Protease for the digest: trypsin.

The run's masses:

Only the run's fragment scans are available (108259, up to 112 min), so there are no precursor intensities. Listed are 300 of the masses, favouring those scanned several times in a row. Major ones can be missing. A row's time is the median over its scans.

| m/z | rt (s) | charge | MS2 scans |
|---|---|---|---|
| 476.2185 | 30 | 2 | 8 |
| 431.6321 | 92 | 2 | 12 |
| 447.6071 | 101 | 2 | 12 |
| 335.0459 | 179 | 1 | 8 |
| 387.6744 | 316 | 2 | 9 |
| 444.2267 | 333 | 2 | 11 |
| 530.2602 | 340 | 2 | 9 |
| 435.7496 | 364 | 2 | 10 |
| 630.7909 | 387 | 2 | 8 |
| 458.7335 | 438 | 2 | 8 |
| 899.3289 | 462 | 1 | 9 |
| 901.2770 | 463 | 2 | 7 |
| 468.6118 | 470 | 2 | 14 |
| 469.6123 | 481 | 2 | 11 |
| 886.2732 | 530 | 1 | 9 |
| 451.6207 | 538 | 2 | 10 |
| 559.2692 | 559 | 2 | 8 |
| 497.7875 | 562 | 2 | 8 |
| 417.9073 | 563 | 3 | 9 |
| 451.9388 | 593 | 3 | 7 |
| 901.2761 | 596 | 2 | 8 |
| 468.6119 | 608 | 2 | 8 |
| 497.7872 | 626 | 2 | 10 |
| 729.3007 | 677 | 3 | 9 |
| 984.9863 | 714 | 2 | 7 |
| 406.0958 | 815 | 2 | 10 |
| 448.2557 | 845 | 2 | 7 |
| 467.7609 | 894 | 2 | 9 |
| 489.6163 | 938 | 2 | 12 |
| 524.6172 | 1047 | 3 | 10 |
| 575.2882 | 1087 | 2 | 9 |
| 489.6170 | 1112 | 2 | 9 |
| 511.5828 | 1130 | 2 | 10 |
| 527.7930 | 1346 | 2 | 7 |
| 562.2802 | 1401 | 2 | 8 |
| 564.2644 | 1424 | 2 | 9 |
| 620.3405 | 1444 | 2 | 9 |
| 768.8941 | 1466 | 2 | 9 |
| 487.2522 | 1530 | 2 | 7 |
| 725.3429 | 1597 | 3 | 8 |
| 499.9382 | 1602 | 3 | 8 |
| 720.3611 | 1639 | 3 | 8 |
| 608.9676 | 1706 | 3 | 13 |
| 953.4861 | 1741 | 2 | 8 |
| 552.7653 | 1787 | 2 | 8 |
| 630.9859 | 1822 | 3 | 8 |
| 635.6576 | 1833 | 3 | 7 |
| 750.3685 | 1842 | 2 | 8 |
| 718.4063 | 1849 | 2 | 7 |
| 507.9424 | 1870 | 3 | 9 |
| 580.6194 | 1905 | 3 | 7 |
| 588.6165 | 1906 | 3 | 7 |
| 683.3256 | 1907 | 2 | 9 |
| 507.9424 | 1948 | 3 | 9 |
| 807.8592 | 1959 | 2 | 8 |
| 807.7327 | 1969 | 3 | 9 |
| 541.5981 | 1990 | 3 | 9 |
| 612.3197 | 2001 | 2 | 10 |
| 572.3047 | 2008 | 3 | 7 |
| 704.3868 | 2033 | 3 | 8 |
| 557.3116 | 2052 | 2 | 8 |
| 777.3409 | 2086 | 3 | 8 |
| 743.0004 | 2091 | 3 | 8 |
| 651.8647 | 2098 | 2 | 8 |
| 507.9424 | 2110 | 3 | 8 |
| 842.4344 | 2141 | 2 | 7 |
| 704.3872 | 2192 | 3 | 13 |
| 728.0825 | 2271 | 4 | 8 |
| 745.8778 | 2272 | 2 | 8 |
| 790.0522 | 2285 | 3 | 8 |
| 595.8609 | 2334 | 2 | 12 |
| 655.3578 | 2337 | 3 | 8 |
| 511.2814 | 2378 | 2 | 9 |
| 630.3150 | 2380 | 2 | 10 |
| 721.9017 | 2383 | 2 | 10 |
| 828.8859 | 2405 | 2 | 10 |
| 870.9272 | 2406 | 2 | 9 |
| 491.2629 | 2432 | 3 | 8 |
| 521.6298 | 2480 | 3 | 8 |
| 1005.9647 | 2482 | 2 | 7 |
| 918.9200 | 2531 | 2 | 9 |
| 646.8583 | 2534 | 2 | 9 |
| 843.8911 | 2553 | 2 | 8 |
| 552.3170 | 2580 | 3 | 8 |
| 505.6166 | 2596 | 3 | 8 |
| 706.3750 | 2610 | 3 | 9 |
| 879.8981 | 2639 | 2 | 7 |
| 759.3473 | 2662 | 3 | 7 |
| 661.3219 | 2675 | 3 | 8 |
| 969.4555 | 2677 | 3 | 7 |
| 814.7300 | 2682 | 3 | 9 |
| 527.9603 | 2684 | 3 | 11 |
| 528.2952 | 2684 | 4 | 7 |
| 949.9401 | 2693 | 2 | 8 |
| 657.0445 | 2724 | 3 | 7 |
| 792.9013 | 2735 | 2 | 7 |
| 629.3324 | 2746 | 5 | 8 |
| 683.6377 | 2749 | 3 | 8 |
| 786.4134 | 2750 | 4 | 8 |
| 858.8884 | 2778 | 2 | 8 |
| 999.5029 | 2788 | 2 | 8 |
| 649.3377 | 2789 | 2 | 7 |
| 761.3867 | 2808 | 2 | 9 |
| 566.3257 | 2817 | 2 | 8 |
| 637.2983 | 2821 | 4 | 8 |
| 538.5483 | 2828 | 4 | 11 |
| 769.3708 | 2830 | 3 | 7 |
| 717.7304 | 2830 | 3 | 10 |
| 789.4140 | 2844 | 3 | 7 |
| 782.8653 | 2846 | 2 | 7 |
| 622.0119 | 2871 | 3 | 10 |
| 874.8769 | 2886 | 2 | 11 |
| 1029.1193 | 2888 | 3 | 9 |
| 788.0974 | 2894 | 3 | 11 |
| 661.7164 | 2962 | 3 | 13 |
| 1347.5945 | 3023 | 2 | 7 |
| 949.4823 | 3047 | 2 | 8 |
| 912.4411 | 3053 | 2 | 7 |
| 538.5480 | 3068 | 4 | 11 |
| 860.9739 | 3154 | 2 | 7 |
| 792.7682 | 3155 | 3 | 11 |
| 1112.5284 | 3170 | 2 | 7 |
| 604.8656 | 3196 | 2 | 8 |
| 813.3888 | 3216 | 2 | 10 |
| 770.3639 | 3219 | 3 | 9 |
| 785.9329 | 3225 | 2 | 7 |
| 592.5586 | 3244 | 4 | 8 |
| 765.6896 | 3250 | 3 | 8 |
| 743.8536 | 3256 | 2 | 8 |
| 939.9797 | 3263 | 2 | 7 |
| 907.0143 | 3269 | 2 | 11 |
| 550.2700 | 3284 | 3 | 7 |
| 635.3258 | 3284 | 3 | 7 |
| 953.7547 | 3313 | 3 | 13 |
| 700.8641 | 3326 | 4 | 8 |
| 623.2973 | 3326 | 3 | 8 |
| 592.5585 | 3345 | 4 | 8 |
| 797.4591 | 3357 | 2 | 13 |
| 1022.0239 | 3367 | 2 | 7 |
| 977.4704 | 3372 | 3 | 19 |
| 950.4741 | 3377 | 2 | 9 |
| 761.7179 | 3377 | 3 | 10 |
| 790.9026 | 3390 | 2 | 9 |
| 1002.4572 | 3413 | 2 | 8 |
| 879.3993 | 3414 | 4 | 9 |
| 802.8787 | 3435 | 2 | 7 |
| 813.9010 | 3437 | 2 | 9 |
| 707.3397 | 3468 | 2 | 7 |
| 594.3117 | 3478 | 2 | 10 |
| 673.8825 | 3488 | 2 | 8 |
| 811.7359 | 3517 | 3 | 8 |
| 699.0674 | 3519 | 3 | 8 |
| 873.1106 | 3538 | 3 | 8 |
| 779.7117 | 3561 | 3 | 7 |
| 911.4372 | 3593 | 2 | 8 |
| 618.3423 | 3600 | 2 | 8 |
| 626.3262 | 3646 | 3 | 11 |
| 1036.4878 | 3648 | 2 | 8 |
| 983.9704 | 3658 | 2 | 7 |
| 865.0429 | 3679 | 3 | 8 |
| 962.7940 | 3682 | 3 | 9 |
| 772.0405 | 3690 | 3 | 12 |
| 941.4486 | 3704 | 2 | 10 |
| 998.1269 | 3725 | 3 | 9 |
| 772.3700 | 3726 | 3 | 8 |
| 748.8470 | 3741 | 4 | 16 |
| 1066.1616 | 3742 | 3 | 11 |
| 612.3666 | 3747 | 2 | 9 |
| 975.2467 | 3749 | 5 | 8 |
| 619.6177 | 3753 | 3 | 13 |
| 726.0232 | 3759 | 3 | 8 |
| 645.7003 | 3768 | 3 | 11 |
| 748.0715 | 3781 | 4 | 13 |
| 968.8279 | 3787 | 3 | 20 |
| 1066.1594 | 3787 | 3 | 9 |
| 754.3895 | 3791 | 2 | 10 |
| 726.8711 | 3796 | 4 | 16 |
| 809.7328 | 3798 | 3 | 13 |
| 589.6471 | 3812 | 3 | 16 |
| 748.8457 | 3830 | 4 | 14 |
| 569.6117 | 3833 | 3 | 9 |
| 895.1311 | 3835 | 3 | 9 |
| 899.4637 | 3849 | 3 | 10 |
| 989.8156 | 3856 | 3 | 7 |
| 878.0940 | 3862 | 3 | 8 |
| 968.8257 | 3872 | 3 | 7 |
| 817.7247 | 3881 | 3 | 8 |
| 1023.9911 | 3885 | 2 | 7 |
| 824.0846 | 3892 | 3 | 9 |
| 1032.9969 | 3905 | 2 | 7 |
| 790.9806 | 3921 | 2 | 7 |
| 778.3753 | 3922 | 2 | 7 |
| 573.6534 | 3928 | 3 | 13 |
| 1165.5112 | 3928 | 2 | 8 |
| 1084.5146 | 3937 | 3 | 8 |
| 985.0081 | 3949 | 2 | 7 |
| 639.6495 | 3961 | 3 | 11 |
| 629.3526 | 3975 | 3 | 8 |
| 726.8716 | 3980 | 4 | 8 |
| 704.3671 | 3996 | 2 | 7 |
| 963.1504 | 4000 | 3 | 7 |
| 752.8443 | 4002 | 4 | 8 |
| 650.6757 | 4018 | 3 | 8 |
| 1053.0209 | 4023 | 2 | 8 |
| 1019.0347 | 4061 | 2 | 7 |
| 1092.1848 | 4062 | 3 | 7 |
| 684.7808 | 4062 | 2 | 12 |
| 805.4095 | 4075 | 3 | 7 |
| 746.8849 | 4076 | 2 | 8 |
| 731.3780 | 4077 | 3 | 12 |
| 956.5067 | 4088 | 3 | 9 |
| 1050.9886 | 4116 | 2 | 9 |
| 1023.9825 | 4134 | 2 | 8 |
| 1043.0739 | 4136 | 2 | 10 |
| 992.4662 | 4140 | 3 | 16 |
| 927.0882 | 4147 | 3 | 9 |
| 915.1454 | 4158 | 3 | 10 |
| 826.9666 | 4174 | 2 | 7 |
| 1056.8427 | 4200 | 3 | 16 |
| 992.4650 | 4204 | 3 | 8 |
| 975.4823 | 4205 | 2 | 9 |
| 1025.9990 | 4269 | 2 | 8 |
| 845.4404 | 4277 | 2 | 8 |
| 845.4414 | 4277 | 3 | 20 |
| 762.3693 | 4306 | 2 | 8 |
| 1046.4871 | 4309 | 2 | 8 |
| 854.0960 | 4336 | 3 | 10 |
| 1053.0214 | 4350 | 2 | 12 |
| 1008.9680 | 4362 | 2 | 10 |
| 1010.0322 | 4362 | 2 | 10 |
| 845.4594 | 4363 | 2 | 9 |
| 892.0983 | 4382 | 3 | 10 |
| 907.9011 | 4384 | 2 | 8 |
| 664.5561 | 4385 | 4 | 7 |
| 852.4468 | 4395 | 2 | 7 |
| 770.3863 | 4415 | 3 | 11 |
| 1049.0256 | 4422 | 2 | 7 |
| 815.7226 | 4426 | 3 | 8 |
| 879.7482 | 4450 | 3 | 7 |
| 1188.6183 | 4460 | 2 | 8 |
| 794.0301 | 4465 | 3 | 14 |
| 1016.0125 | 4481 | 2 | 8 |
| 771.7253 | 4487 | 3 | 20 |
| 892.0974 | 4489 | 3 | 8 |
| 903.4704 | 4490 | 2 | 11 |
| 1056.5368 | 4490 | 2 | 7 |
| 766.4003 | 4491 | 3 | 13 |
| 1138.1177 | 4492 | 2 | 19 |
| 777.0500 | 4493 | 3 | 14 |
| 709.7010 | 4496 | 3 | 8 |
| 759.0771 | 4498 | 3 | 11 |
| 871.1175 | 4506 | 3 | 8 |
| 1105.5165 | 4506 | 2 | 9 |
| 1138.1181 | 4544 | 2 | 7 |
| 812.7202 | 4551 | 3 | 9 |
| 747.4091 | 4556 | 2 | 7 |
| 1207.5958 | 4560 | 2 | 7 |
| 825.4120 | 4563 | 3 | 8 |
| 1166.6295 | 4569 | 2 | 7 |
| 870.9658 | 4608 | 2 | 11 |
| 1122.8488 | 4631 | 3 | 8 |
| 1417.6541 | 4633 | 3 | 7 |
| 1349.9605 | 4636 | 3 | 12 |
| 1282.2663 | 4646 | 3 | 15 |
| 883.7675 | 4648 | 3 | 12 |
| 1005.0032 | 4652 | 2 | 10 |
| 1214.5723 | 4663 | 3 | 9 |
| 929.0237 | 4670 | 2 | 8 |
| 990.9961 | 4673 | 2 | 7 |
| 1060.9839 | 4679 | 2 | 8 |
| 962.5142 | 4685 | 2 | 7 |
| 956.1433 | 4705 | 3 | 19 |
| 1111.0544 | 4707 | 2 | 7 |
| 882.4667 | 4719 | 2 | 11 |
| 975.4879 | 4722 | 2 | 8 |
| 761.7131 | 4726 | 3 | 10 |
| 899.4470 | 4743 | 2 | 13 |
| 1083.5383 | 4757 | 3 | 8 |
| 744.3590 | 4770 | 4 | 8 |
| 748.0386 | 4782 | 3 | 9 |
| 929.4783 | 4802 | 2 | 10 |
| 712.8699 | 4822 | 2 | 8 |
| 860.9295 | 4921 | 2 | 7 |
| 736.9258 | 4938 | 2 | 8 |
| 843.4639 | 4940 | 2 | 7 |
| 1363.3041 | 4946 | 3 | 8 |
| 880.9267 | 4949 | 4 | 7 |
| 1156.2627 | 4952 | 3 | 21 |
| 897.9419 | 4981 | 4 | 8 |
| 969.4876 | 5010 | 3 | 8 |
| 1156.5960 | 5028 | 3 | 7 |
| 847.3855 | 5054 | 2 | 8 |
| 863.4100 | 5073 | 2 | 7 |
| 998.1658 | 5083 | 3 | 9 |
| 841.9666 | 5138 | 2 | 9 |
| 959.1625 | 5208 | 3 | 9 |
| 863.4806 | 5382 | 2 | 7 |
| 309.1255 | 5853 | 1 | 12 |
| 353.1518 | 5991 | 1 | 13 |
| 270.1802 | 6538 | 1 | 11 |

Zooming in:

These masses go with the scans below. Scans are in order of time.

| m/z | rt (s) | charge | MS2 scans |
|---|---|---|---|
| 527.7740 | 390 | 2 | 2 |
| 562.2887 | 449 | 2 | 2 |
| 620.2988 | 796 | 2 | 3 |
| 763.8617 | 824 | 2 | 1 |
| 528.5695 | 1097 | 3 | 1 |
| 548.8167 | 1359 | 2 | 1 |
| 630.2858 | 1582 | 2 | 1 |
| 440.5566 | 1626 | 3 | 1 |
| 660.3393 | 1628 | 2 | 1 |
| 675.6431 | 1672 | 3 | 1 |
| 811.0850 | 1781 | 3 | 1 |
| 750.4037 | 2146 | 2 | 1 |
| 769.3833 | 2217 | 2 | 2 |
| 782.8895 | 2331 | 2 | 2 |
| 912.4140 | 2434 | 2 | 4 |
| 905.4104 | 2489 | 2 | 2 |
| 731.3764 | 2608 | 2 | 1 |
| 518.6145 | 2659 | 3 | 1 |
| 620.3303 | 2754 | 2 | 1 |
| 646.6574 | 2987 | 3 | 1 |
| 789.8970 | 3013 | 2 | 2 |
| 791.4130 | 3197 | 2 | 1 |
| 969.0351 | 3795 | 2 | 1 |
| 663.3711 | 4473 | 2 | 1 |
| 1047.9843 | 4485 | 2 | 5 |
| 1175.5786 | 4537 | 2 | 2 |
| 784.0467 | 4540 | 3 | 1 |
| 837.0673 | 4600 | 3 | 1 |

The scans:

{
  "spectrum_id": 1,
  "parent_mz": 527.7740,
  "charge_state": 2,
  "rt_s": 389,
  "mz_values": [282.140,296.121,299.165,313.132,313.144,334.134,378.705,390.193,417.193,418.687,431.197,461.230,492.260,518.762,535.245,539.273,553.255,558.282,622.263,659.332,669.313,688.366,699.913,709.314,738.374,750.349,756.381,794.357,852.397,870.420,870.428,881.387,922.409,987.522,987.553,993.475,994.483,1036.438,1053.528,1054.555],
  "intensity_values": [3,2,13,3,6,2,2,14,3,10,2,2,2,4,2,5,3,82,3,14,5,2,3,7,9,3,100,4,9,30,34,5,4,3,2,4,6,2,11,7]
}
Assigned peaks: {"390.193": "y4", "461.230": "y5", "558.282": "y6", "659.332": "y7", "756.381": "y8", "378.705": "y8²⁺", "870.428": "y9", "492.260": "y10²⁺", "299.165": "b3", "738.374": "y8-H2O", "282.140": "b3-NH3", "518.762": "prec-H2O²⁺", "553.255": "PTPAGE internal"}
ID: AINPTPAGEGK (confidence 99%)

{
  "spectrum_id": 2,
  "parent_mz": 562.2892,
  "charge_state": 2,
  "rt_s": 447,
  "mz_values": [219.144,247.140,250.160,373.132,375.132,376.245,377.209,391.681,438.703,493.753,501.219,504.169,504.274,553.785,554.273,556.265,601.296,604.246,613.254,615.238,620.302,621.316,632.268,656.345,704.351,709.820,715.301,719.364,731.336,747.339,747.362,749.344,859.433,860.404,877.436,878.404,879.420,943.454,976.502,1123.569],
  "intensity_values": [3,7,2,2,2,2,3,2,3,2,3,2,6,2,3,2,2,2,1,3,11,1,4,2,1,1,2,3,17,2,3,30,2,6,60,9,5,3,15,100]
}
Assigned peaks: {"620.302": "y5", "749.344": "y6", "877.436": "y7", "976.502": "y8", "247.140": "b2", "504.274": "b4", "747.362": "b6", "878.404": "b7", "731.336": "y6-H2O", "859.433": "y7-H2O", "601.296": "b5-NH3", "219.144": "a2", "719.364": "a6", "1123.569": "prec", "373.132": "ENE internal", "375.132": "NEM internal", "504.169": "ENEM internal"}
ID: FVKENEMVK (confidence 99%)

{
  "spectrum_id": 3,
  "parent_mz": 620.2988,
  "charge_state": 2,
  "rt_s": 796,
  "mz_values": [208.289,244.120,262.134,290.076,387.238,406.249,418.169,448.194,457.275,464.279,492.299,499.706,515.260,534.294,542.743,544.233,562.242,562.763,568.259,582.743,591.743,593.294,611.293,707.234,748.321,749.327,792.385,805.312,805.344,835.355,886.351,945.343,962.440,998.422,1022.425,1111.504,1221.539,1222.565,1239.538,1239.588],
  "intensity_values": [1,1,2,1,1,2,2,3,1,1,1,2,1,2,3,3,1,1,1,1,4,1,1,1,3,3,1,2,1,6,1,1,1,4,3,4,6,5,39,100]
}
Assigned peaks: {"262.134": "y2", "448.194": "y4", "562.242": "y5", "748.321": "y6", "835.355": "y7", "998.422": "y8", "499.706": "y8²⁺", "1111.504": "y9", "792.385": "b6", "544.233": "y5-H2O", "387.238": "b3-H2O", "611.293": "prec-H2O²⁺", "1239.588": "prec"}
ID: KLYSWNGEDK (confidence 90%)

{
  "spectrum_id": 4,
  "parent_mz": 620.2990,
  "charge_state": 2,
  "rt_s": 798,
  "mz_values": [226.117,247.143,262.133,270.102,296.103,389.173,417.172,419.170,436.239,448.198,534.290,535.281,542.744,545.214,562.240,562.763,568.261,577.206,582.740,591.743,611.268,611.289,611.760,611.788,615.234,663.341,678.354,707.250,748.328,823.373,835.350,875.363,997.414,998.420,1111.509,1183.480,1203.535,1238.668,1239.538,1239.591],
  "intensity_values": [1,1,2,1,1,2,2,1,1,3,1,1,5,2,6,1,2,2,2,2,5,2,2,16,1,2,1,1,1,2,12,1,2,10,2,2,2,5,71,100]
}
The same precursor as scan 3 and at about the same time. Shared peaks include scan 3's y2, y4, y5, y6, y7, y8 and y9.
Assigned peaks: {"262.133": "y2", "448.198": "y4", "562.240": "y5", "748.328": "y6", "835.350": "y7", "998.420": "y8", "1111.509": "y9", "678.354": "b5", "545.214": "y5-NH3", "611.289": "prec-H2O²⁺", "611.788": "prec-NH3²⁺", "1239.591": "prec"}
ID: KLYSWNGEDK (confidence 99%)

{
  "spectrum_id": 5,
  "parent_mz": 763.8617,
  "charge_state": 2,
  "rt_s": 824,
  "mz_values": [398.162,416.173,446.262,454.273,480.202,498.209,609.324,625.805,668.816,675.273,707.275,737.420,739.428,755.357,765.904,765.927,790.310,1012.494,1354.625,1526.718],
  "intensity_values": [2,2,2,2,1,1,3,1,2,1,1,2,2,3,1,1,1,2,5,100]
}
Assigned peaks: {"446.262": "y4", "609.324": "y5", "737.420": "y6", "1012.494": "y8", "1354.625": "y11", "416.173": "b4", "675.273": "b6", "790.310": "b7", "668.816": "y11-H2O²⁺", "398.162": "b4-H2O", "498.209": "b5-NH3", "755.357": "prec-NH3²⁺", "1526.718": "prec"}
ID: TAENVC(+57.02)DKYGITR (confidence 99%)

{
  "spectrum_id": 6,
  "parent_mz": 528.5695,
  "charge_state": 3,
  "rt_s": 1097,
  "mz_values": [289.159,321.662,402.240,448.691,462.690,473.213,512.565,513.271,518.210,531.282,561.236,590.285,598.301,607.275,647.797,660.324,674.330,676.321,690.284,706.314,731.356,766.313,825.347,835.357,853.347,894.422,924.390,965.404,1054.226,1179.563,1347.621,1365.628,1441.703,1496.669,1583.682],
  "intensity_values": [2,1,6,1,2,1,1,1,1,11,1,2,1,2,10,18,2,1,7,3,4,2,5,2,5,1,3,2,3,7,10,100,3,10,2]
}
Assigned peaks: {"289.159": "y2", "402.240": "y3", "531.282": "y4", "660.324": "y5", "731.356": "y6", "894.422": "y7", "1179.563": "y9", "590.285": "y9²⁺", "647.797": "y10²⁺", "1365.628": "y11", "1496.669": "y12", "561.236": "b5", "690.284": "b6", "853.347": "b7", "924.390": "b8", "462.690": "b8²⁺", "513.271": "y4-H2O", "321.662": "y5-H2O²⁺", "1347.621": "y11-H2O", "518.210": "b9-H2O²⁺", "825.347": "a7"}
ID: SMADREYAEELNR (confidence 99%)

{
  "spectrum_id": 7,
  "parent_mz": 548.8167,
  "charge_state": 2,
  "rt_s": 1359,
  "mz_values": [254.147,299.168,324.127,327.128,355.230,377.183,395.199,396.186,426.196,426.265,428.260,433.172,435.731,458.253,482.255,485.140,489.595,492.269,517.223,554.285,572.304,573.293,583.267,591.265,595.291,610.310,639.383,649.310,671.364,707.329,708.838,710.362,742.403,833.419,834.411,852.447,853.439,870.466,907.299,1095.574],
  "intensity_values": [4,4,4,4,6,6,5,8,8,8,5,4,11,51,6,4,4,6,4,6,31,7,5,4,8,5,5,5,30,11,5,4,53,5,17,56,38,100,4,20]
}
Assigned peaks: {"458.253": "y4", "572.304": "y5", "671.364": "y6", "742.403": "y7", "870.466": "y8", "435.731": "y8²⁺", "492.269": "y9²⁺", "355.230": "b3", "426.265": "b4", "639.383": "b6", "554.285": "y5-H2O", "852.447": "y8-H2O", "853.439": "y8-NH3", "834.411": "b8-NH3", "299.168": "QAV internal", "327.128": "NPD internal", "426.196": "VNPD internal"}
ID: LIQAVNPDVK (confidence 99%)

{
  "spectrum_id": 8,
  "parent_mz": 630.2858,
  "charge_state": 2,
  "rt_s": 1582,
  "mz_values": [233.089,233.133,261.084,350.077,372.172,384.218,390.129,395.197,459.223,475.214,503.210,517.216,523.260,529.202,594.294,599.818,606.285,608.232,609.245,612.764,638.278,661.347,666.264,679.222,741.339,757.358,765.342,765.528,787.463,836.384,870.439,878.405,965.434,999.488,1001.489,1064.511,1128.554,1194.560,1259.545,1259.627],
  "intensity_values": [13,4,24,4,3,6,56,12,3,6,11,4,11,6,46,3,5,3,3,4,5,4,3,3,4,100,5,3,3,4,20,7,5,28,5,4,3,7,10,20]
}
Assigned peaks: {"395.197": "y3", "523.260": "y4", "594.294": "y5", "757.358": "y6", "870.439": "y7", "999.488": "y8", "1128.554": "y9", "261.084": "b2", "390.129": "b3", "503.210": "b4", "666.264": "b5", "638.278": "a5", "372.172": "EEI internal"}
ID: MEEIYAQYGR (confidence 99%)

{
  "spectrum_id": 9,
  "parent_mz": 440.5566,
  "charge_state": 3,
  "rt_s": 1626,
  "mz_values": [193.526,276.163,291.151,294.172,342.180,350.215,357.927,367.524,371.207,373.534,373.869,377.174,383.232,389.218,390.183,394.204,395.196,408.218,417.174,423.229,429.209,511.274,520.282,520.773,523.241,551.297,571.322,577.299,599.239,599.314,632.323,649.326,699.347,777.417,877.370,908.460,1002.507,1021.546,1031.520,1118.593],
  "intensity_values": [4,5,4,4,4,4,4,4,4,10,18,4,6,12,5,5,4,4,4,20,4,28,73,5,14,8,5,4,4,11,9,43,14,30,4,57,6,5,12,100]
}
Assigned peaks: {"276.163": "y2", "423.229": "y3", "520.282": "y4", "649.326": "y5", "777.417": "y6", "389.218": "y6²⁺", "908.460": "y7", "1021.546": "y8", "511.274": "y8²⁺", "1118.593": "y9", "373.534": "y9³⁺", "551.297": "y9-NH3²⁺", "394.204": "b4-H2O", "395.196": "b4-NH3", "342.180": "PLM internal", "599.314": "PLMKE internal"}
ID: SNPLMKEPFTR (confidence 99%)

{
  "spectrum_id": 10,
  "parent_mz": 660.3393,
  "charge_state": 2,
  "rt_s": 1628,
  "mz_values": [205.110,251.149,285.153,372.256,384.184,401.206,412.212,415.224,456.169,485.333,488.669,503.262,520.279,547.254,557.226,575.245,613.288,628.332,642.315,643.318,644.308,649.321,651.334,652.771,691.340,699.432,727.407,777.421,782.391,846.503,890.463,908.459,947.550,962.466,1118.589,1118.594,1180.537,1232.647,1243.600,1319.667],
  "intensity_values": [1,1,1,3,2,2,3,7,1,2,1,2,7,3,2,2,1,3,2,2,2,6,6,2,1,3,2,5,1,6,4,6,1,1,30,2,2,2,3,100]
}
Same neutral mass as scan 9, at another charge and at about the same time. The peaks in common include scan 9's y4, y5, y6, y7 and y9.
Assigned peaks: {"520.279": "y4", "649.321": "y5", "777.421": "y6", "908.459": "y7", "1118.594": "y9", "1232.647": "y10", "412.212": "b4", "503.262": "y4-NH3", "890.463": "y7-H2O", "782.391": "b7-H2O", "651.334": "prec-H2O²⁺", "1319.667": "prec"}
ID: SNPLMKEPFTR (confidence 99%)

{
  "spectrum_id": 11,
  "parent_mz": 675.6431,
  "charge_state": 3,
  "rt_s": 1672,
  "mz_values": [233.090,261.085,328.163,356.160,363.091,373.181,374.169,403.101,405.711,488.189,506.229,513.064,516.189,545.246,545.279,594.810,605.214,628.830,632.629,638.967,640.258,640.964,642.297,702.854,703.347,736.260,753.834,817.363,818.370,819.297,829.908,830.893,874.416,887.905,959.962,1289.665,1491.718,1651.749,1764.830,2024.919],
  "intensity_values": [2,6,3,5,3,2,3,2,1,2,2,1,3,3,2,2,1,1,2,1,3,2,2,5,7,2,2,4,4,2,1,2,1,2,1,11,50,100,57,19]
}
Assigned peaks: {"545.279": "y9²⁺", "594.810": "y10²⁺", "1289.665": "y11", "702.854": "y12²⁺", "1491.718": "y13", "1651.749": "y14", "1764.830": "y15", "632.629": "y16³⁺", "374.169": "b3", "736.260": "b6", "356.160": "b3-H2O", "516.189": "b4-H2O", "819.297": "b7-H2O", "2024.919": "prec"}
ID: EMIC(+57.02)SDTVEERETALNK (confidence 90%)

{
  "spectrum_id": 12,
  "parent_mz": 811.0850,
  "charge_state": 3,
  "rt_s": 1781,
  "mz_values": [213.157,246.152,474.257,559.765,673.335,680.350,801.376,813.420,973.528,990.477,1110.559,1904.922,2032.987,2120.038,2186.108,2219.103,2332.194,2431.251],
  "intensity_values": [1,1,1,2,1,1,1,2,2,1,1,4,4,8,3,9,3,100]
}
Assigned peaks: {"246.152": "y2", "474.257": "y4", "990.477": "y9", "559.765": "y11²⁺", "673.335": "y13²⁺", "1904.922": "y18", "2032.987": "y19", "2120.038": "y20", "2219.103": "y21", "2332.194": "y22", "213.157": "b2", "973.528": "b9", "2186.108": "b21", "2431.251": "prec"}
ID: VIVSKDETTIVQGAGSKEDIDAR (confidence 90%)

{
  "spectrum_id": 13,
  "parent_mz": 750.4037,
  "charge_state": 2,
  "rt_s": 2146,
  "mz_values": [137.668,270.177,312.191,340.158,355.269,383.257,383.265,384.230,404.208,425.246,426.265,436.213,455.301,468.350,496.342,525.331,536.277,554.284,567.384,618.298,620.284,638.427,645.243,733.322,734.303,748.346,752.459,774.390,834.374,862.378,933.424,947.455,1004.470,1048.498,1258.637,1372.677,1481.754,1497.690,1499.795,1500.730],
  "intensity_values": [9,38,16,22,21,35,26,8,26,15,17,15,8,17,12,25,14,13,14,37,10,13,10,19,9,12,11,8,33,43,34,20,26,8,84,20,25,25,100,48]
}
Assigned peaks: {"404.208": "y4", "620.284": "y6", "748.346": "y8", "862.378": "y9", "933.424": "y10", "1004.470": "y11", "270.177": "b3", "383.265": "b4", "496.342": "b5", "567.384": "b6", "638.427": "b7", "752.459": "b8", "355.269": "a4", "468.350": "a5", "1499.795": "prec"}
ID: IGVIIAANGATDDAAK (confidence 99%)

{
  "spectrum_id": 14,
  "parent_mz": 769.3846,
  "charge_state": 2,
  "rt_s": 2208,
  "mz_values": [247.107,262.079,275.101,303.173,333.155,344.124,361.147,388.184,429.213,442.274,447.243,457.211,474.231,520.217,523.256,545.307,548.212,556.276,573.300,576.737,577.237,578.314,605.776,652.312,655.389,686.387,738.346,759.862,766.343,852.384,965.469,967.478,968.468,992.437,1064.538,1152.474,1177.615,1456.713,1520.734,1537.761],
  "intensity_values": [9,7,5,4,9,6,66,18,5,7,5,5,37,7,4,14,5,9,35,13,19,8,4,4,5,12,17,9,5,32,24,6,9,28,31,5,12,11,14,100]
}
Assigned peaks: {"578.314": "y6", "738.346": "y7", "852.384": "y8", "965.469": "y9", "1064.538": "y10", "1177.615": "y11", "262.079": "b2", "361.147": "b3", "474.231": "b4", "573.300": "b5", "686.387": "b6", "344.124": "b3-NH3", "457.211": "b4-NH3", "556.276": "b5-NH3", "333.155": "a3", "545.307": "a5", "1537.761": "prec"}
ID: M(+15.99)NVLVINC(+57.02)GSSSLK (confidence 90%)

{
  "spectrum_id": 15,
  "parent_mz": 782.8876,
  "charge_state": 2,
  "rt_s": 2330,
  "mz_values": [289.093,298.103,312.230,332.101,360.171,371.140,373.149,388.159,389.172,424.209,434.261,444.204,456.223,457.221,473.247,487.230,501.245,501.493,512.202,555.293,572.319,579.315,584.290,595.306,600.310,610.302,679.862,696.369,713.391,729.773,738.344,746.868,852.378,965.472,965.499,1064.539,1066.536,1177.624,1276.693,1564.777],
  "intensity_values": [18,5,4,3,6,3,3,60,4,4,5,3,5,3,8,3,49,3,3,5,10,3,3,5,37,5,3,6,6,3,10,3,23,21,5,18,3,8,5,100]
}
Relative to scan 14, the neutral mass is about 27.01 Da heavier. Shared peaks include that scan's y7, y8, y9, y10 and y11. Shifted by that mass: that scan's b2 to 289.093, b3 to 388.159, b4 to 501.245, b5 to 600.310, b6 to 713.391.
Assigned peaks: {"434.261": "y4", "738.344": "y7", "852.378": "y8", "965.472": "y9", "1064.539": "y10", "1177.624": "y11", "1276.693": "y12", "289.093": "b2", "388.159": "b3", "501.245": "b4", "600.310": "b5", "713.391": "b6", "371.140": "b3-NH3", "696.369": "b6-NH3", "360.171": "a3", "572.319": "a5", "1564.777": "prec", "332.101": "NC(+57.02)G internal", "487.230": "VINC(+57.02) internal"}
ID: (+43.01)-MNVLVINC(+57.02)GSSSLK (confidence 90%)

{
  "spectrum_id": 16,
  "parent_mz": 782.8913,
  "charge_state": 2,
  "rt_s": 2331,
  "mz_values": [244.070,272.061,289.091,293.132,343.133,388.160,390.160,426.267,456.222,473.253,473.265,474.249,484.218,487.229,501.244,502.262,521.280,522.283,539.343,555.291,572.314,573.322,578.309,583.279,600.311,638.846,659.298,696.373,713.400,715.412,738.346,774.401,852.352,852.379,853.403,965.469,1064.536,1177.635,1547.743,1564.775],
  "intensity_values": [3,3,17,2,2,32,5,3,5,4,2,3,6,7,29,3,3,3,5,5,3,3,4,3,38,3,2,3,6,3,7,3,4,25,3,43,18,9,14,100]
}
The same precursor as scan 15 and at about the same time. Recurring here: scan 15's b4, b5, b6, y7, y8, y9, y10 and y11.
Assigned peaks: {"521.280": "y5", "578.309": "y6", "738.346": "y7", "852.379": "y8", "965.469": "y9", "1064.536": "y10", "1177.635": "y11", "638.846": "y12²⁺", "289.091": "b2", "388.160": "b3", "501.244": "b4", "600.311": "b5", "713.400": "b6", "484.218": "b4-NH3", "583.279": "b5-NH3", "696.373": "b6-NH3", "473.253": "a4", "1564.775": "prec", "426.267": "NVLV internal", "487.229": "VINC(+57.02) internal"}
ID: (+43.01)-MNVLVINC(+57.02)GSSSLK (confidence 75%) / something unlisted (confidence 25%)

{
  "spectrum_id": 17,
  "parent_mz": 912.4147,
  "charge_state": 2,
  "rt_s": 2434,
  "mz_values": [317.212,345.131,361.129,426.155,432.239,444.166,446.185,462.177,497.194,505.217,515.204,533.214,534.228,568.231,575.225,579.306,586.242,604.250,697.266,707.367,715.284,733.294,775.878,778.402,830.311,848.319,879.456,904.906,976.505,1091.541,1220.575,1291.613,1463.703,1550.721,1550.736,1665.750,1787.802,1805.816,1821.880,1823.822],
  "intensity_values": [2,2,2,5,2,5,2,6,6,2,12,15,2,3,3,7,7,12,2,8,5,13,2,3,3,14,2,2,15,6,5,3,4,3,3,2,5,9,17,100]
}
Assigned peaks: {"317.212": "y3", "432.239": "y4", "579.306": "y5", "707.367": "y6", "778.402": "y7", "879.456": "y8", "976.505": "y9", "1091.541": "y10", "1220.575": "y11", "1291.613": "y12", "1463.703": "y14", "1550.736": "y15", "775.878": "y15²⁺", "1665.750": "y16", "361.129": "b4", "462.177": "b5", "533.214": "b6", "604.250": "b7", "733.294": "b8", "848.319": "b9", "444.166": "b5-H2O", "515.204": "b6-H2O", "586.242": "b7-H2O", "715.284": "b8-H2O", "830.311": "b9-H2O", "1823.822": "prec"}
ID: SADSTAAEDPTAQFDGLK (confidence 99%)

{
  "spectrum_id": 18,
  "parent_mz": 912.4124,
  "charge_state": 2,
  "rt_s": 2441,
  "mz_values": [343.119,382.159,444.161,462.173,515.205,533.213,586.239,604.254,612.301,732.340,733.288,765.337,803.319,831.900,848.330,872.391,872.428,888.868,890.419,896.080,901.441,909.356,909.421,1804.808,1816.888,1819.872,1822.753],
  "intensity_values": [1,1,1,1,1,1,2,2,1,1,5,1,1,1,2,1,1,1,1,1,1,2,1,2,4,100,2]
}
Same precursor as scan 17 and at about the same time. Recurring here: scan 17's b5, b6, b7, b8 and b9.
Assigned peaks: {"732.340": "y14²⁺", "462.173": "b5", "533.213": "b6", "604.254": "b7", "733.288": "b8", "848.330": "b9", "343.119": "b4-H2O", "444.161": "b5-H2O", "515.205": "b6-H2O", "586.239": "b7-H2O"}
ID: SADSTAAEDPTAQFDGLK (confidence 90%)

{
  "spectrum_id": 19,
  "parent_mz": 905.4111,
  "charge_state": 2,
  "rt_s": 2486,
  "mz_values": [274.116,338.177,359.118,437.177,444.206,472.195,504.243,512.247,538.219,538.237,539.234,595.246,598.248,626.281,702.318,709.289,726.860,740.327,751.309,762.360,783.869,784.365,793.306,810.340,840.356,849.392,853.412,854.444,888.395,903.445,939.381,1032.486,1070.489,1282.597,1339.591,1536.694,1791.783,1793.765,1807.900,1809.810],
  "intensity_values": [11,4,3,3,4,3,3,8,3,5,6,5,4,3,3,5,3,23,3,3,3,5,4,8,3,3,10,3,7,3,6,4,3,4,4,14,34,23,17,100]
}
Assigned peaks: {"338.177": "y2", "512.247": "y4", "626.281": "y5", "740.327": "y6", "853.412": "y7", "1536.694": "y13", "274.116": "b2", "437.177": "b3", "538.237": "b4", "595.246": "b5", "709.289": "b6", "810.340": "b7", "1070.489": "b9", "840.356": "y14-NH3²⁺", "793.306": "b7-NH3", "939.381": "b8-H2O", "1809.810": "prec"}
ID: LC(+57.02)YTGNTFINNSSYR (confidence 99%)

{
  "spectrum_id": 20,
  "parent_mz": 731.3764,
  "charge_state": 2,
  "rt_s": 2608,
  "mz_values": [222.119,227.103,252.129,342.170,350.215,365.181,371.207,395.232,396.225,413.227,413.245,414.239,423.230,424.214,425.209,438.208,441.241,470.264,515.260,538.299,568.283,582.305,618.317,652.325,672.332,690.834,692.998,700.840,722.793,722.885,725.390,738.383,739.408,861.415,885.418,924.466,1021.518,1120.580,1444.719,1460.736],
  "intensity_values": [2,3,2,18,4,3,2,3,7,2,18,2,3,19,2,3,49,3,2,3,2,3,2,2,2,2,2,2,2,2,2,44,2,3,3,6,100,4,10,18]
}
Assigned peaks: {"470.264": "y4", "738.383": "y7", "924.466": "y8", "1021.518": "y9", "1120.580": "y10", "342.170": "b4", "441.241": "b5", "538.299": "b6", "423.230": "b5-H2O", "424.214": "b5-NH3", "861.415": "b9-NH3", "413.245": "a5", "438.208": "PWPG internal"}
ID: GVANVPWPGNPTPR (confidence 90%)

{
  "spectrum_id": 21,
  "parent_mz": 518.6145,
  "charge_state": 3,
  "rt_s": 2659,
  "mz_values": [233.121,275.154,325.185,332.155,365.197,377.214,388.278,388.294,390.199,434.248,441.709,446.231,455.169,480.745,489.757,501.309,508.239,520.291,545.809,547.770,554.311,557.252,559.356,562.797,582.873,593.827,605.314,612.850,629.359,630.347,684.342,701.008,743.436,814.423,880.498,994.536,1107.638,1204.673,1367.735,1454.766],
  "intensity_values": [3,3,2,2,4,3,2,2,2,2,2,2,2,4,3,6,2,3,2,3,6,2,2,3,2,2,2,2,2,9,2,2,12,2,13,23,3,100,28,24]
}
Assigned peaks: {"501.309": "y4", "630.347": "y5", "743.436": "y6", "880.498": "y7", "994.536": "y8", "554.311": "y9²⁺", "1204.673": "y10", "1367.735": "y11", "1454.766": "y12", "545.809": "y9-NH3²⁺", "593.827": "y10-H2O²⁺", "332.155": "b3-H2O", "325.185": "PIN internal"}
ID: VSYPINHIENIVR (confidence 99%)

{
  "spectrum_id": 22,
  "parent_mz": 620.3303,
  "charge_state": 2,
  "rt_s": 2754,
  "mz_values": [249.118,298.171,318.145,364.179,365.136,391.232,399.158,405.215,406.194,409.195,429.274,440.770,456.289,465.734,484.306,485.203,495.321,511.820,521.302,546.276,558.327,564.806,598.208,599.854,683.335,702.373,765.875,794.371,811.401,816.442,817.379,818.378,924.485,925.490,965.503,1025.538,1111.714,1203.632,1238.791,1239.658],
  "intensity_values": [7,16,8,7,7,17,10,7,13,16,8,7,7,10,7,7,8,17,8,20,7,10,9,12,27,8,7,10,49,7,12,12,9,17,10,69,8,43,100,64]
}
Assigned peaks: {"391.232": "y3", "683.335": "y5", "811.401": "y6", "924.485": "y7", "1025.538": "y8", "429.274": "b4", "794.371": "y6-NH3", "298.171": "b3-H2O", "702.373": "b6-H2O", "1239.658": "prec", "405.215": "LQY internal", "406.194": "YEL internal"}
ID: LTTLQYELMK (confidence 99%)

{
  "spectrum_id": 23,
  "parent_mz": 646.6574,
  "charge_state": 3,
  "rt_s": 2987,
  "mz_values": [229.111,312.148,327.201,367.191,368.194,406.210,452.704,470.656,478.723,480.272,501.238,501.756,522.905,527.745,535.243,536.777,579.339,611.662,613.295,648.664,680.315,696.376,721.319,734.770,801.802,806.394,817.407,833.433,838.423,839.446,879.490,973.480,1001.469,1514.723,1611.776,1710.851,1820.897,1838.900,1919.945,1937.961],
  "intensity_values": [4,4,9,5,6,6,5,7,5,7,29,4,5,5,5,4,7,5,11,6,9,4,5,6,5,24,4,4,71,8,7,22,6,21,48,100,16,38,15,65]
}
Assigned peaks: {"367.191": "y3", "480.272": "y4", "579.339": "y5", "1514.723": "y13", "1611.776": "y14", "806.394": "y14²⁺", "1710.851": "y15", "1838.900": "y16", "327.201": "b3", "838.423": "b7", "1001.469": "b8", "501.238": "b8²⁺", "680.315": "b12²⁺", "1820.897": "y16-H2O", "973.480": "a8", "1937.961": "prec"}
ID: VQVPHYNYVGDSVLGYK (confidence 99%)

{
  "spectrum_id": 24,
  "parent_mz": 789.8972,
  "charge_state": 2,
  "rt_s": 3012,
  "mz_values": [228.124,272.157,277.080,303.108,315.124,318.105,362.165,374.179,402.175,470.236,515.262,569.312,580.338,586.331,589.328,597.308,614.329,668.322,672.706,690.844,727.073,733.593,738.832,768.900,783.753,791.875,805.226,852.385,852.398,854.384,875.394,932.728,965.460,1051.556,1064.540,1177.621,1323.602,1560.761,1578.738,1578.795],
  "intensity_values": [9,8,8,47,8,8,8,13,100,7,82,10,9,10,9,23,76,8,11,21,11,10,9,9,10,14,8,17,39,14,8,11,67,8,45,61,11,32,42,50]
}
Assigned peaks: {"852.385": "y8", "965.460": "y9", "1064.540": "y10", "1177.621": "y11", "589.328": "y11²⁺", "303.108": "b2", "402.175": "b3", "515.262": "b4", "614.329": "b5", "597.308": "b5-NH3", "374.179": "a3", "586.331": "a5", "1578.795": "prec"}
ID: (+57.02)-MNVLVINC(+57.02)GSSSLK (confidence 35%) / something unlisted (confidence 65%)

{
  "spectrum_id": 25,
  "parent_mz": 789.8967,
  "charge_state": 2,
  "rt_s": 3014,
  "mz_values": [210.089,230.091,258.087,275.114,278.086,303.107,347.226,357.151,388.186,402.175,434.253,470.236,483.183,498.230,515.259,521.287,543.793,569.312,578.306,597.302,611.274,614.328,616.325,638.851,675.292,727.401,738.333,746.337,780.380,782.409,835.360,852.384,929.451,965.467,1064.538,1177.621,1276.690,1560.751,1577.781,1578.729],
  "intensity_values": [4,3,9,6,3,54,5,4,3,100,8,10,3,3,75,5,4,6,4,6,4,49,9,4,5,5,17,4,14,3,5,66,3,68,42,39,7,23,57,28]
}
Relative to scan 15, this peptide measures about 14.02 Da heavier. Shared peaks include that scan's y4, y7, y8, y9, y10, y11 and y12. Shifted by that mass: that scan's b2 to 303.107, b3 to 402.175, b4 to 515.259, b5 to 614.328, b6 to 727.401.
Assigned peaks: {"347.226": "y3", "434.253": "y4", "521.287": "y5", "578.306": "y6", "738.333": "y7", "852.384": "y8", "965.467": "y9", "1064.538": "y10", "1177.621": "y11", "1276.690": "y12", "638.851": "y12²⁺", "303.107": "b2", "402.175": "b3", "515.259": "b4", "614.328": "b5", "727.401": "b6", "835.360": "y8-NH3", "498.230": "b4-NH3", "597.302": "b5-NH3", "275.114": "a2"}
ID: (+57.02)-MNVLVINC(+57.02)GSSSLK (confidence 70%) / something unlisted (confidence 30%)

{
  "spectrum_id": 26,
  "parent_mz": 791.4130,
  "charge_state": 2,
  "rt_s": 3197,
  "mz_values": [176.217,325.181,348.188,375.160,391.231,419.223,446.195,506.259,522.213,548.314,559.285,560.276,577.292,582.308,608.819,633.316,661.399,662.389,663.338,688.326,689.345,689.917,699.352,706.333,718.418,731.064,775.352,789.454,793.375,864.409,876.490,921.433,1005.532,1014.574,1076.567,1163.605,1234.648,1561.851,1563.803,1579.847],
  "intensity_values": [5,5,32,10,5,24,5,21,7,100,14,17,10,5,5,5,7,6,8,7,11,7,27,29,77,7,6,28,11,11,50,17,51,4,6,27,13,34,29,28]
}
Assigned peaks: {"548.314": "y4", "661.399": "y5", "718.418": "y6", "789.454": "y7", "876.490": "y8", "1005.532": "y9", "1076.567": "y10", "1163.605": "y11", "582.308": "y11²⁺", "1234.648": "y12", "699.352": "y13²⁺", "348.188": "b3", "419.223": "b4", "506.259": "b5", "577.292": "b6", "706.333": "b7", "793.375": "b8", "864.409": "b9", "921.433": "b10", "608.819": "y12-H2O²⁺", "559.285": "b6-H2O", "688.326": "b7-H2O", "775.352": "b8-H2O", "391.231": "a4"}
ID: ALYASAESAGLPLYR (confidence 99%)

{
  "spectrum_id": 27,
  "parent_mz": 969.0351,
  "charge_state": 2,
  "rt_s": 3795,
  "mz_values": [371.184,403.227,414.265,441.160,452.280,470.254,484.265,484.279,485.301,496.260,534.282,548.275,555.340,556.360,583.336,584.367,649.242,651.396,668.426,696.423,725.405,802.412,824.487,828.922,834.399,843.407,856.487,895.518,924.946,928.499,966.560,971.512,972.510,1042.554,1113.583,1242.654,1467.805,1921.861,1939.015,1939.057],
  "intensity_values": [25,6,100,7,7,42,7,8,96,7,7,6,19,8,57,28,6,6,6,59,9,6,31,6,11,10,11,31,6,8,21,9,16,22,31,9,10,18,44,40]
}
Assigned peaks: {"414.265": "y4", "485.301": "y5", "584.367": "y6", "856.487": "y9", "971.512": "y10", "1042.554": "y11", "1113.583": "y12", "1467.805": "y15", "371.184": "b4", "470.254": "b5", "583.336": "b6", "696.423": "b7", "824.487": "b8", "895.518": "b9", "966.560": "b10", "725.405": "y15-H2O²⁺", "668.426": "a7"}
ID: GVDVVLIQAADSNAVAPAVK (confidence 99%)

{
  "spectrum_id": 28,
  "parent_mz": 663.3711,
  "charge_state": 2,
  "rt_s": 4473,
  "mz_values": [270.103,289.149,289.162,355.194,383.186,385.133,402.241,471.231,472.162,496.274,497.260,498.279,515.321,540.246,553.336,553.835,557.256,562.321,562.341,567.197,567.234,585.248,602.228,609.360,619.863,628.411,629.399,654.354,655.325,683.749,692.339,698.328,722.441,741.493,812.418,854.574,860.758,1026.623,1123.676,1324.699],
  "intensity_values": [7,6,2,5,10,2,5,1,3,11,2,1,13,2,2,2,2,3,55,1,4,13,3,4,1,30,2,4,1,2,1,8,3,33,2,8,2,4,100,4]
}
Assigned peaks: {"289.162": "y3", "402.241": "y4", "515.321": "y5", "628.411": "y6", "741.493": "y7", "854.574": "y8", "1026.623": "y10", "1123.676": "y11", "562.341": "y11²⁺", "619.863": "y12²⁺", "472.162": "b5", "585.248": "b6", "698.328": "b7", "553.336": "y11-H2O²⁺", "553.835": "y11-NH3²⁺", "567.234": "b6-H2O", "557.256": "a6", "654.354": "prec-H2O²⁺", "385.133": "DPGD internal", "496.274": "PGDII internal", "609.360": "PGDIII internal"}
ID: SDPGDIIILLGGR (confidence 99%)

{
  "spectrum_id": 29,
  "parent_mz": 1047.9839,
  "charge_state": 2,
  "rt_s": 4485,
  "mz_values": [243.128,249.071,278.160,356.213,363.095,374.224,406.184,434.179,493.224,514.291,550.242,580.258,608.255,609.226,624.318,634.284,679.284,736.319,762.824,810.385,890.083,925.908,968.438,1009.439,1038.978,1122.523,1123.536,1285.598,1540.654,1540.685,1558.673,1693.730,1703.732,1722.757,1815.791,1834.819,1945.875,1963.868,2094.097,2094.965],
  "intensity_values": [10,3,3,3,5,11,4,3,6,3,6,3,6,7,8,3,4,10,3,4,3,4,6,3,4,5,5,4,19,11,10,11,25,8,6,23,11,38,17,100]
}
Assigned peaks: {"374.224": "y3", "624.318": "y5", "810.385": "y7", "363.095": "b3", "609.226": "b5", "1009.439": "b9", "1122.523": "b10", "1285.598": "b11", "736.319": "b13²⁺", "1558.673": "b14", "1834.819": "b16", "1963.868": "b17", "243.128": "y2-H2O", "356.213": "y3-H2O", "634.284": "b11-H2O²⁺", "1540.685": "b14-H2O", "1703.732": "b15-H2O", "1945.875": "b17-H2O", "1038.978": "prec-H2O²⁺", "2094.965": "prec", "493.224": "SYLE internal", "1123.536": "b10 13C"}
ID: SC(+57.02)DVFKGNTLYADSYLEI (confidence 99%)

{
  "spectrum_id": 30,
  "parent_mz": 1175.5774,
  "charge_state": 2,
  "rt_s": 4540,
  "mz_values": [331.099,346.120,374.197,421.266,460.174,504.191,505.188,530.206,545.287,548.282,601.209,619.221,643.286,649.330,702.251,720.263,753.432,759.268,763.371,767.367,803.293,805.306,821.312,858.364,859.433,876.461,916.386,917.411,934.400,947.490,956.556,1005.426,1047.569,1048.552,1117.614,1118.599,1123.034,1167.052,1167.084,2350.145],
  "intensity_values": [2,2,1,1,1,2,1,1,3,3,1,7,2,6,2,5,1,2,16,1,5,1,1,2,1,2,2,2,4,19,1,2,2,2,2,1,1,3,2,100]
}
Assigned peaks: {"548.282": "y4", "649.330": "y5", "763.371": "y6", "876.461": "y7", "947.490": "y8", "1117.614": "y10", "504.191": "b5", "619.221": "b6", "720.263": "b7", "821.312": "b8", "934.400": "b9", "1005.426": "b10", "859.433": "y7-NH3", "1123.034": "y21-H2O²⁺", "601.209": "b6-H2O", "702.251": "b7-H2O", "803.293": "b8-H2O", "916.386": "b9-H2O", "1167.052": "prec-NH3²⁺", "2350.145": "prec", "346.120": "TED internal"}
ID: SGETEDTTIADLAVALNTC(+57.02)QIK (confidence 99%)

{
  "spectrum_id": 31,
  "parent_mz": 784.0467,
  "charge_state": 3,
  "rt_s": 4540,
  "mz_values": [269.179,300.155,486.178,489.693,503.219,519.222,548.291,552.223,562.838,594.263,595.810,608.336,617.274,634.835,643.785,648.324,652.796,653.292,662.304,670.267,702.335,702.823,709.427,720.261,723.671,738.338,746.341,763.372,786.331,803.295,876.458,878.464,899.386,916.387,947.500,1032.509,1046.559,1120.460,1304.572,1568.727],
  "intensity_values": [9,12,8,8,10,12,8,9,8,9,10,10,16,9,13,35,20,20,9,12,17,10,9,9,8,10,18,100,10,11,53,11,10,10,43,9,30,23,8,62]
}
The same neutral mass as scan 30, at another charge and at about the same time. The peaks in common include that scan's b7, y4, y6, y7 and y8.
Assigned peaks: {"548.291": "y4", "763.372": "y6", "876.458": "y7", "947.500": "y8", "1046.559": "y9", "720.261": "b7", "1120.460": "b11", "1304.572": "b13", "746.341": "y6-NH3", "486.178": "b5-H2O", "803.295": "b8-H2O", "916.387": "b9-H2O", "300.155": "IAD internal"}
ID: SGETEDTTIADLAVALNTC(+57.02)QIK (confidence 90%)

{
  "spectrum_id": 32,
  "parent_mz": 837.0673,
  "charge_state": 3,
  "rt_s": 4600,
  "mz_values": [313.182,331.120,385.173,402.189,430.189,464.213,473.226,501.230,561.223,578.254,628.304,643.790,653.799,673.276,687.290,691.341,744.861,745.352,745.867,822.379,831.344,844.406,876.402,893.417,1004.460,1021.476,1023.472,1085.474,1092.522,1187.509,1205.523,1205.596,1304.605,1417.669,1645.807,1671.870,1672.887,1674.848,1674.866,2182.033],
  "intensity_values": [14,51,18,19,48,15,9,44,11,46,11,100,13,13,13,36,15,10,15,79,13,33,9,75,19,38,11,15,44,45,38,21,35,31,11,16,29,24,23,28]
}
Assigned peaks: {"464.213": "y4", "578.254": "y5", "691.341": "y6", "822.379": "y7", "893.417": "y8", "1021.476": "y9", "1092.522": "y10", "1205.596": "y11", "331.120": "b3", "430.189": "b4", "501.230": "b5", "673.276": "b7", "831.344": "b9", "1205.523": "b13", "1304.605": "b14", "1417.669": "b15", "561.223": "y5-NH3", "876.402": "y8-NH3", "1004.460": "y9-NH3", "1187.509": "b13-H2O"}
ID: TNDVAGDGTTTATVLAQAMINEGMK (confidence 99%)

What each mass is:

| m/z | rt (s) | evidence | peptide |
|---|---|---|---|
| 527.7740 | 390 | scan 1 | AINPTPAGEGK |
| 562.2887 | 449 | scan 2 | FVKENEMVK |
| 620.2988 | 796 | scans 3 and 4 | KLYSWNGEDK |
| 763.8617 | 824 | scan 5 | TAENVC(+57.02)DKYGITR |
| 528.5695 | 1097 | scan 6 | SMADREYAEELNR |
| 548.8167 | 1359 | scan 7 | LIQAVNPDVK |
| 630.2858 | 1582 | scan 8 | MEEIYAQYGR |
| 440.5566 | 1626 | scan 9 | SNPLMKEPFTR |
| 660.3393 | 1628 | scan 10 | SNPLMKEPFTR |
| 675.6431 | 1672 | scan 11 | EMIC(+57.02)SDTVEERETALNK |
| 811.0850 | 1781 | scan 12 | VIVSKDETTIVQGAGSKEDIDAR |
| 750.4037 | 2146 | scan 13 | IGVIIAANGATDDAAK |
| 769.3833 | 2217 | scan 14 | M(+15.99)NVLVINC(+57.02)GSSSLK |
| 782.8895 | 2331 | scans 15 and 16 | (+43.01)-MNVLVINC(+57.02)GSSSLK |
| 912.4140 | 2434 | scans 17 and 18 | SADSTAAEDPTAQFDGLK |
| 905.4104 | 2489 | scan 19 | LC(+57.02)YTGNTFINNSSYR |
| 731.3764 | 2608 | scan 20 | GVANVPWPGNPTPR |
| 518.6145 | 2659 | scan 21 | VSYPINHIENIVR |
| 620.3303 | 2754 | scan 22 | LTTLQYELMK |
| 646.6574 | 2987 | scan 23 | VQVPHYNYVGDSVLGYK |
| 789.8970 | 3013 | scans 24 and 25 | (+57.02)-MNVLVINC(+57.02)GSSSLK (uncertain) |
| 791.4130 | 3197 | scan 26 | ALYASAESAGLPLYR |
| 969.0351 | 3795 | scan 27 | GVDVVLIQAADSNAVAPAVK |
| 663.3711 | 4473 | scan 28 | SDPGDIIILLGGR |
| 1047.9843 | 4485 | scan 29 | SC(+57.02)DVFKGNTLYADSYLEI |
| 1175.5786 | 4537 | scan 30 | SGETEDTTIADLAVALNTC(+57.02)QIK |
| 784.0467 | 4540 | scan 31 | SGETEDTTIADLAVALNTC(+57.02)QIK |
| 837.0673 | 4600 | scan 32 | TNDVAGDGTTTATVLAQAMINEGMK |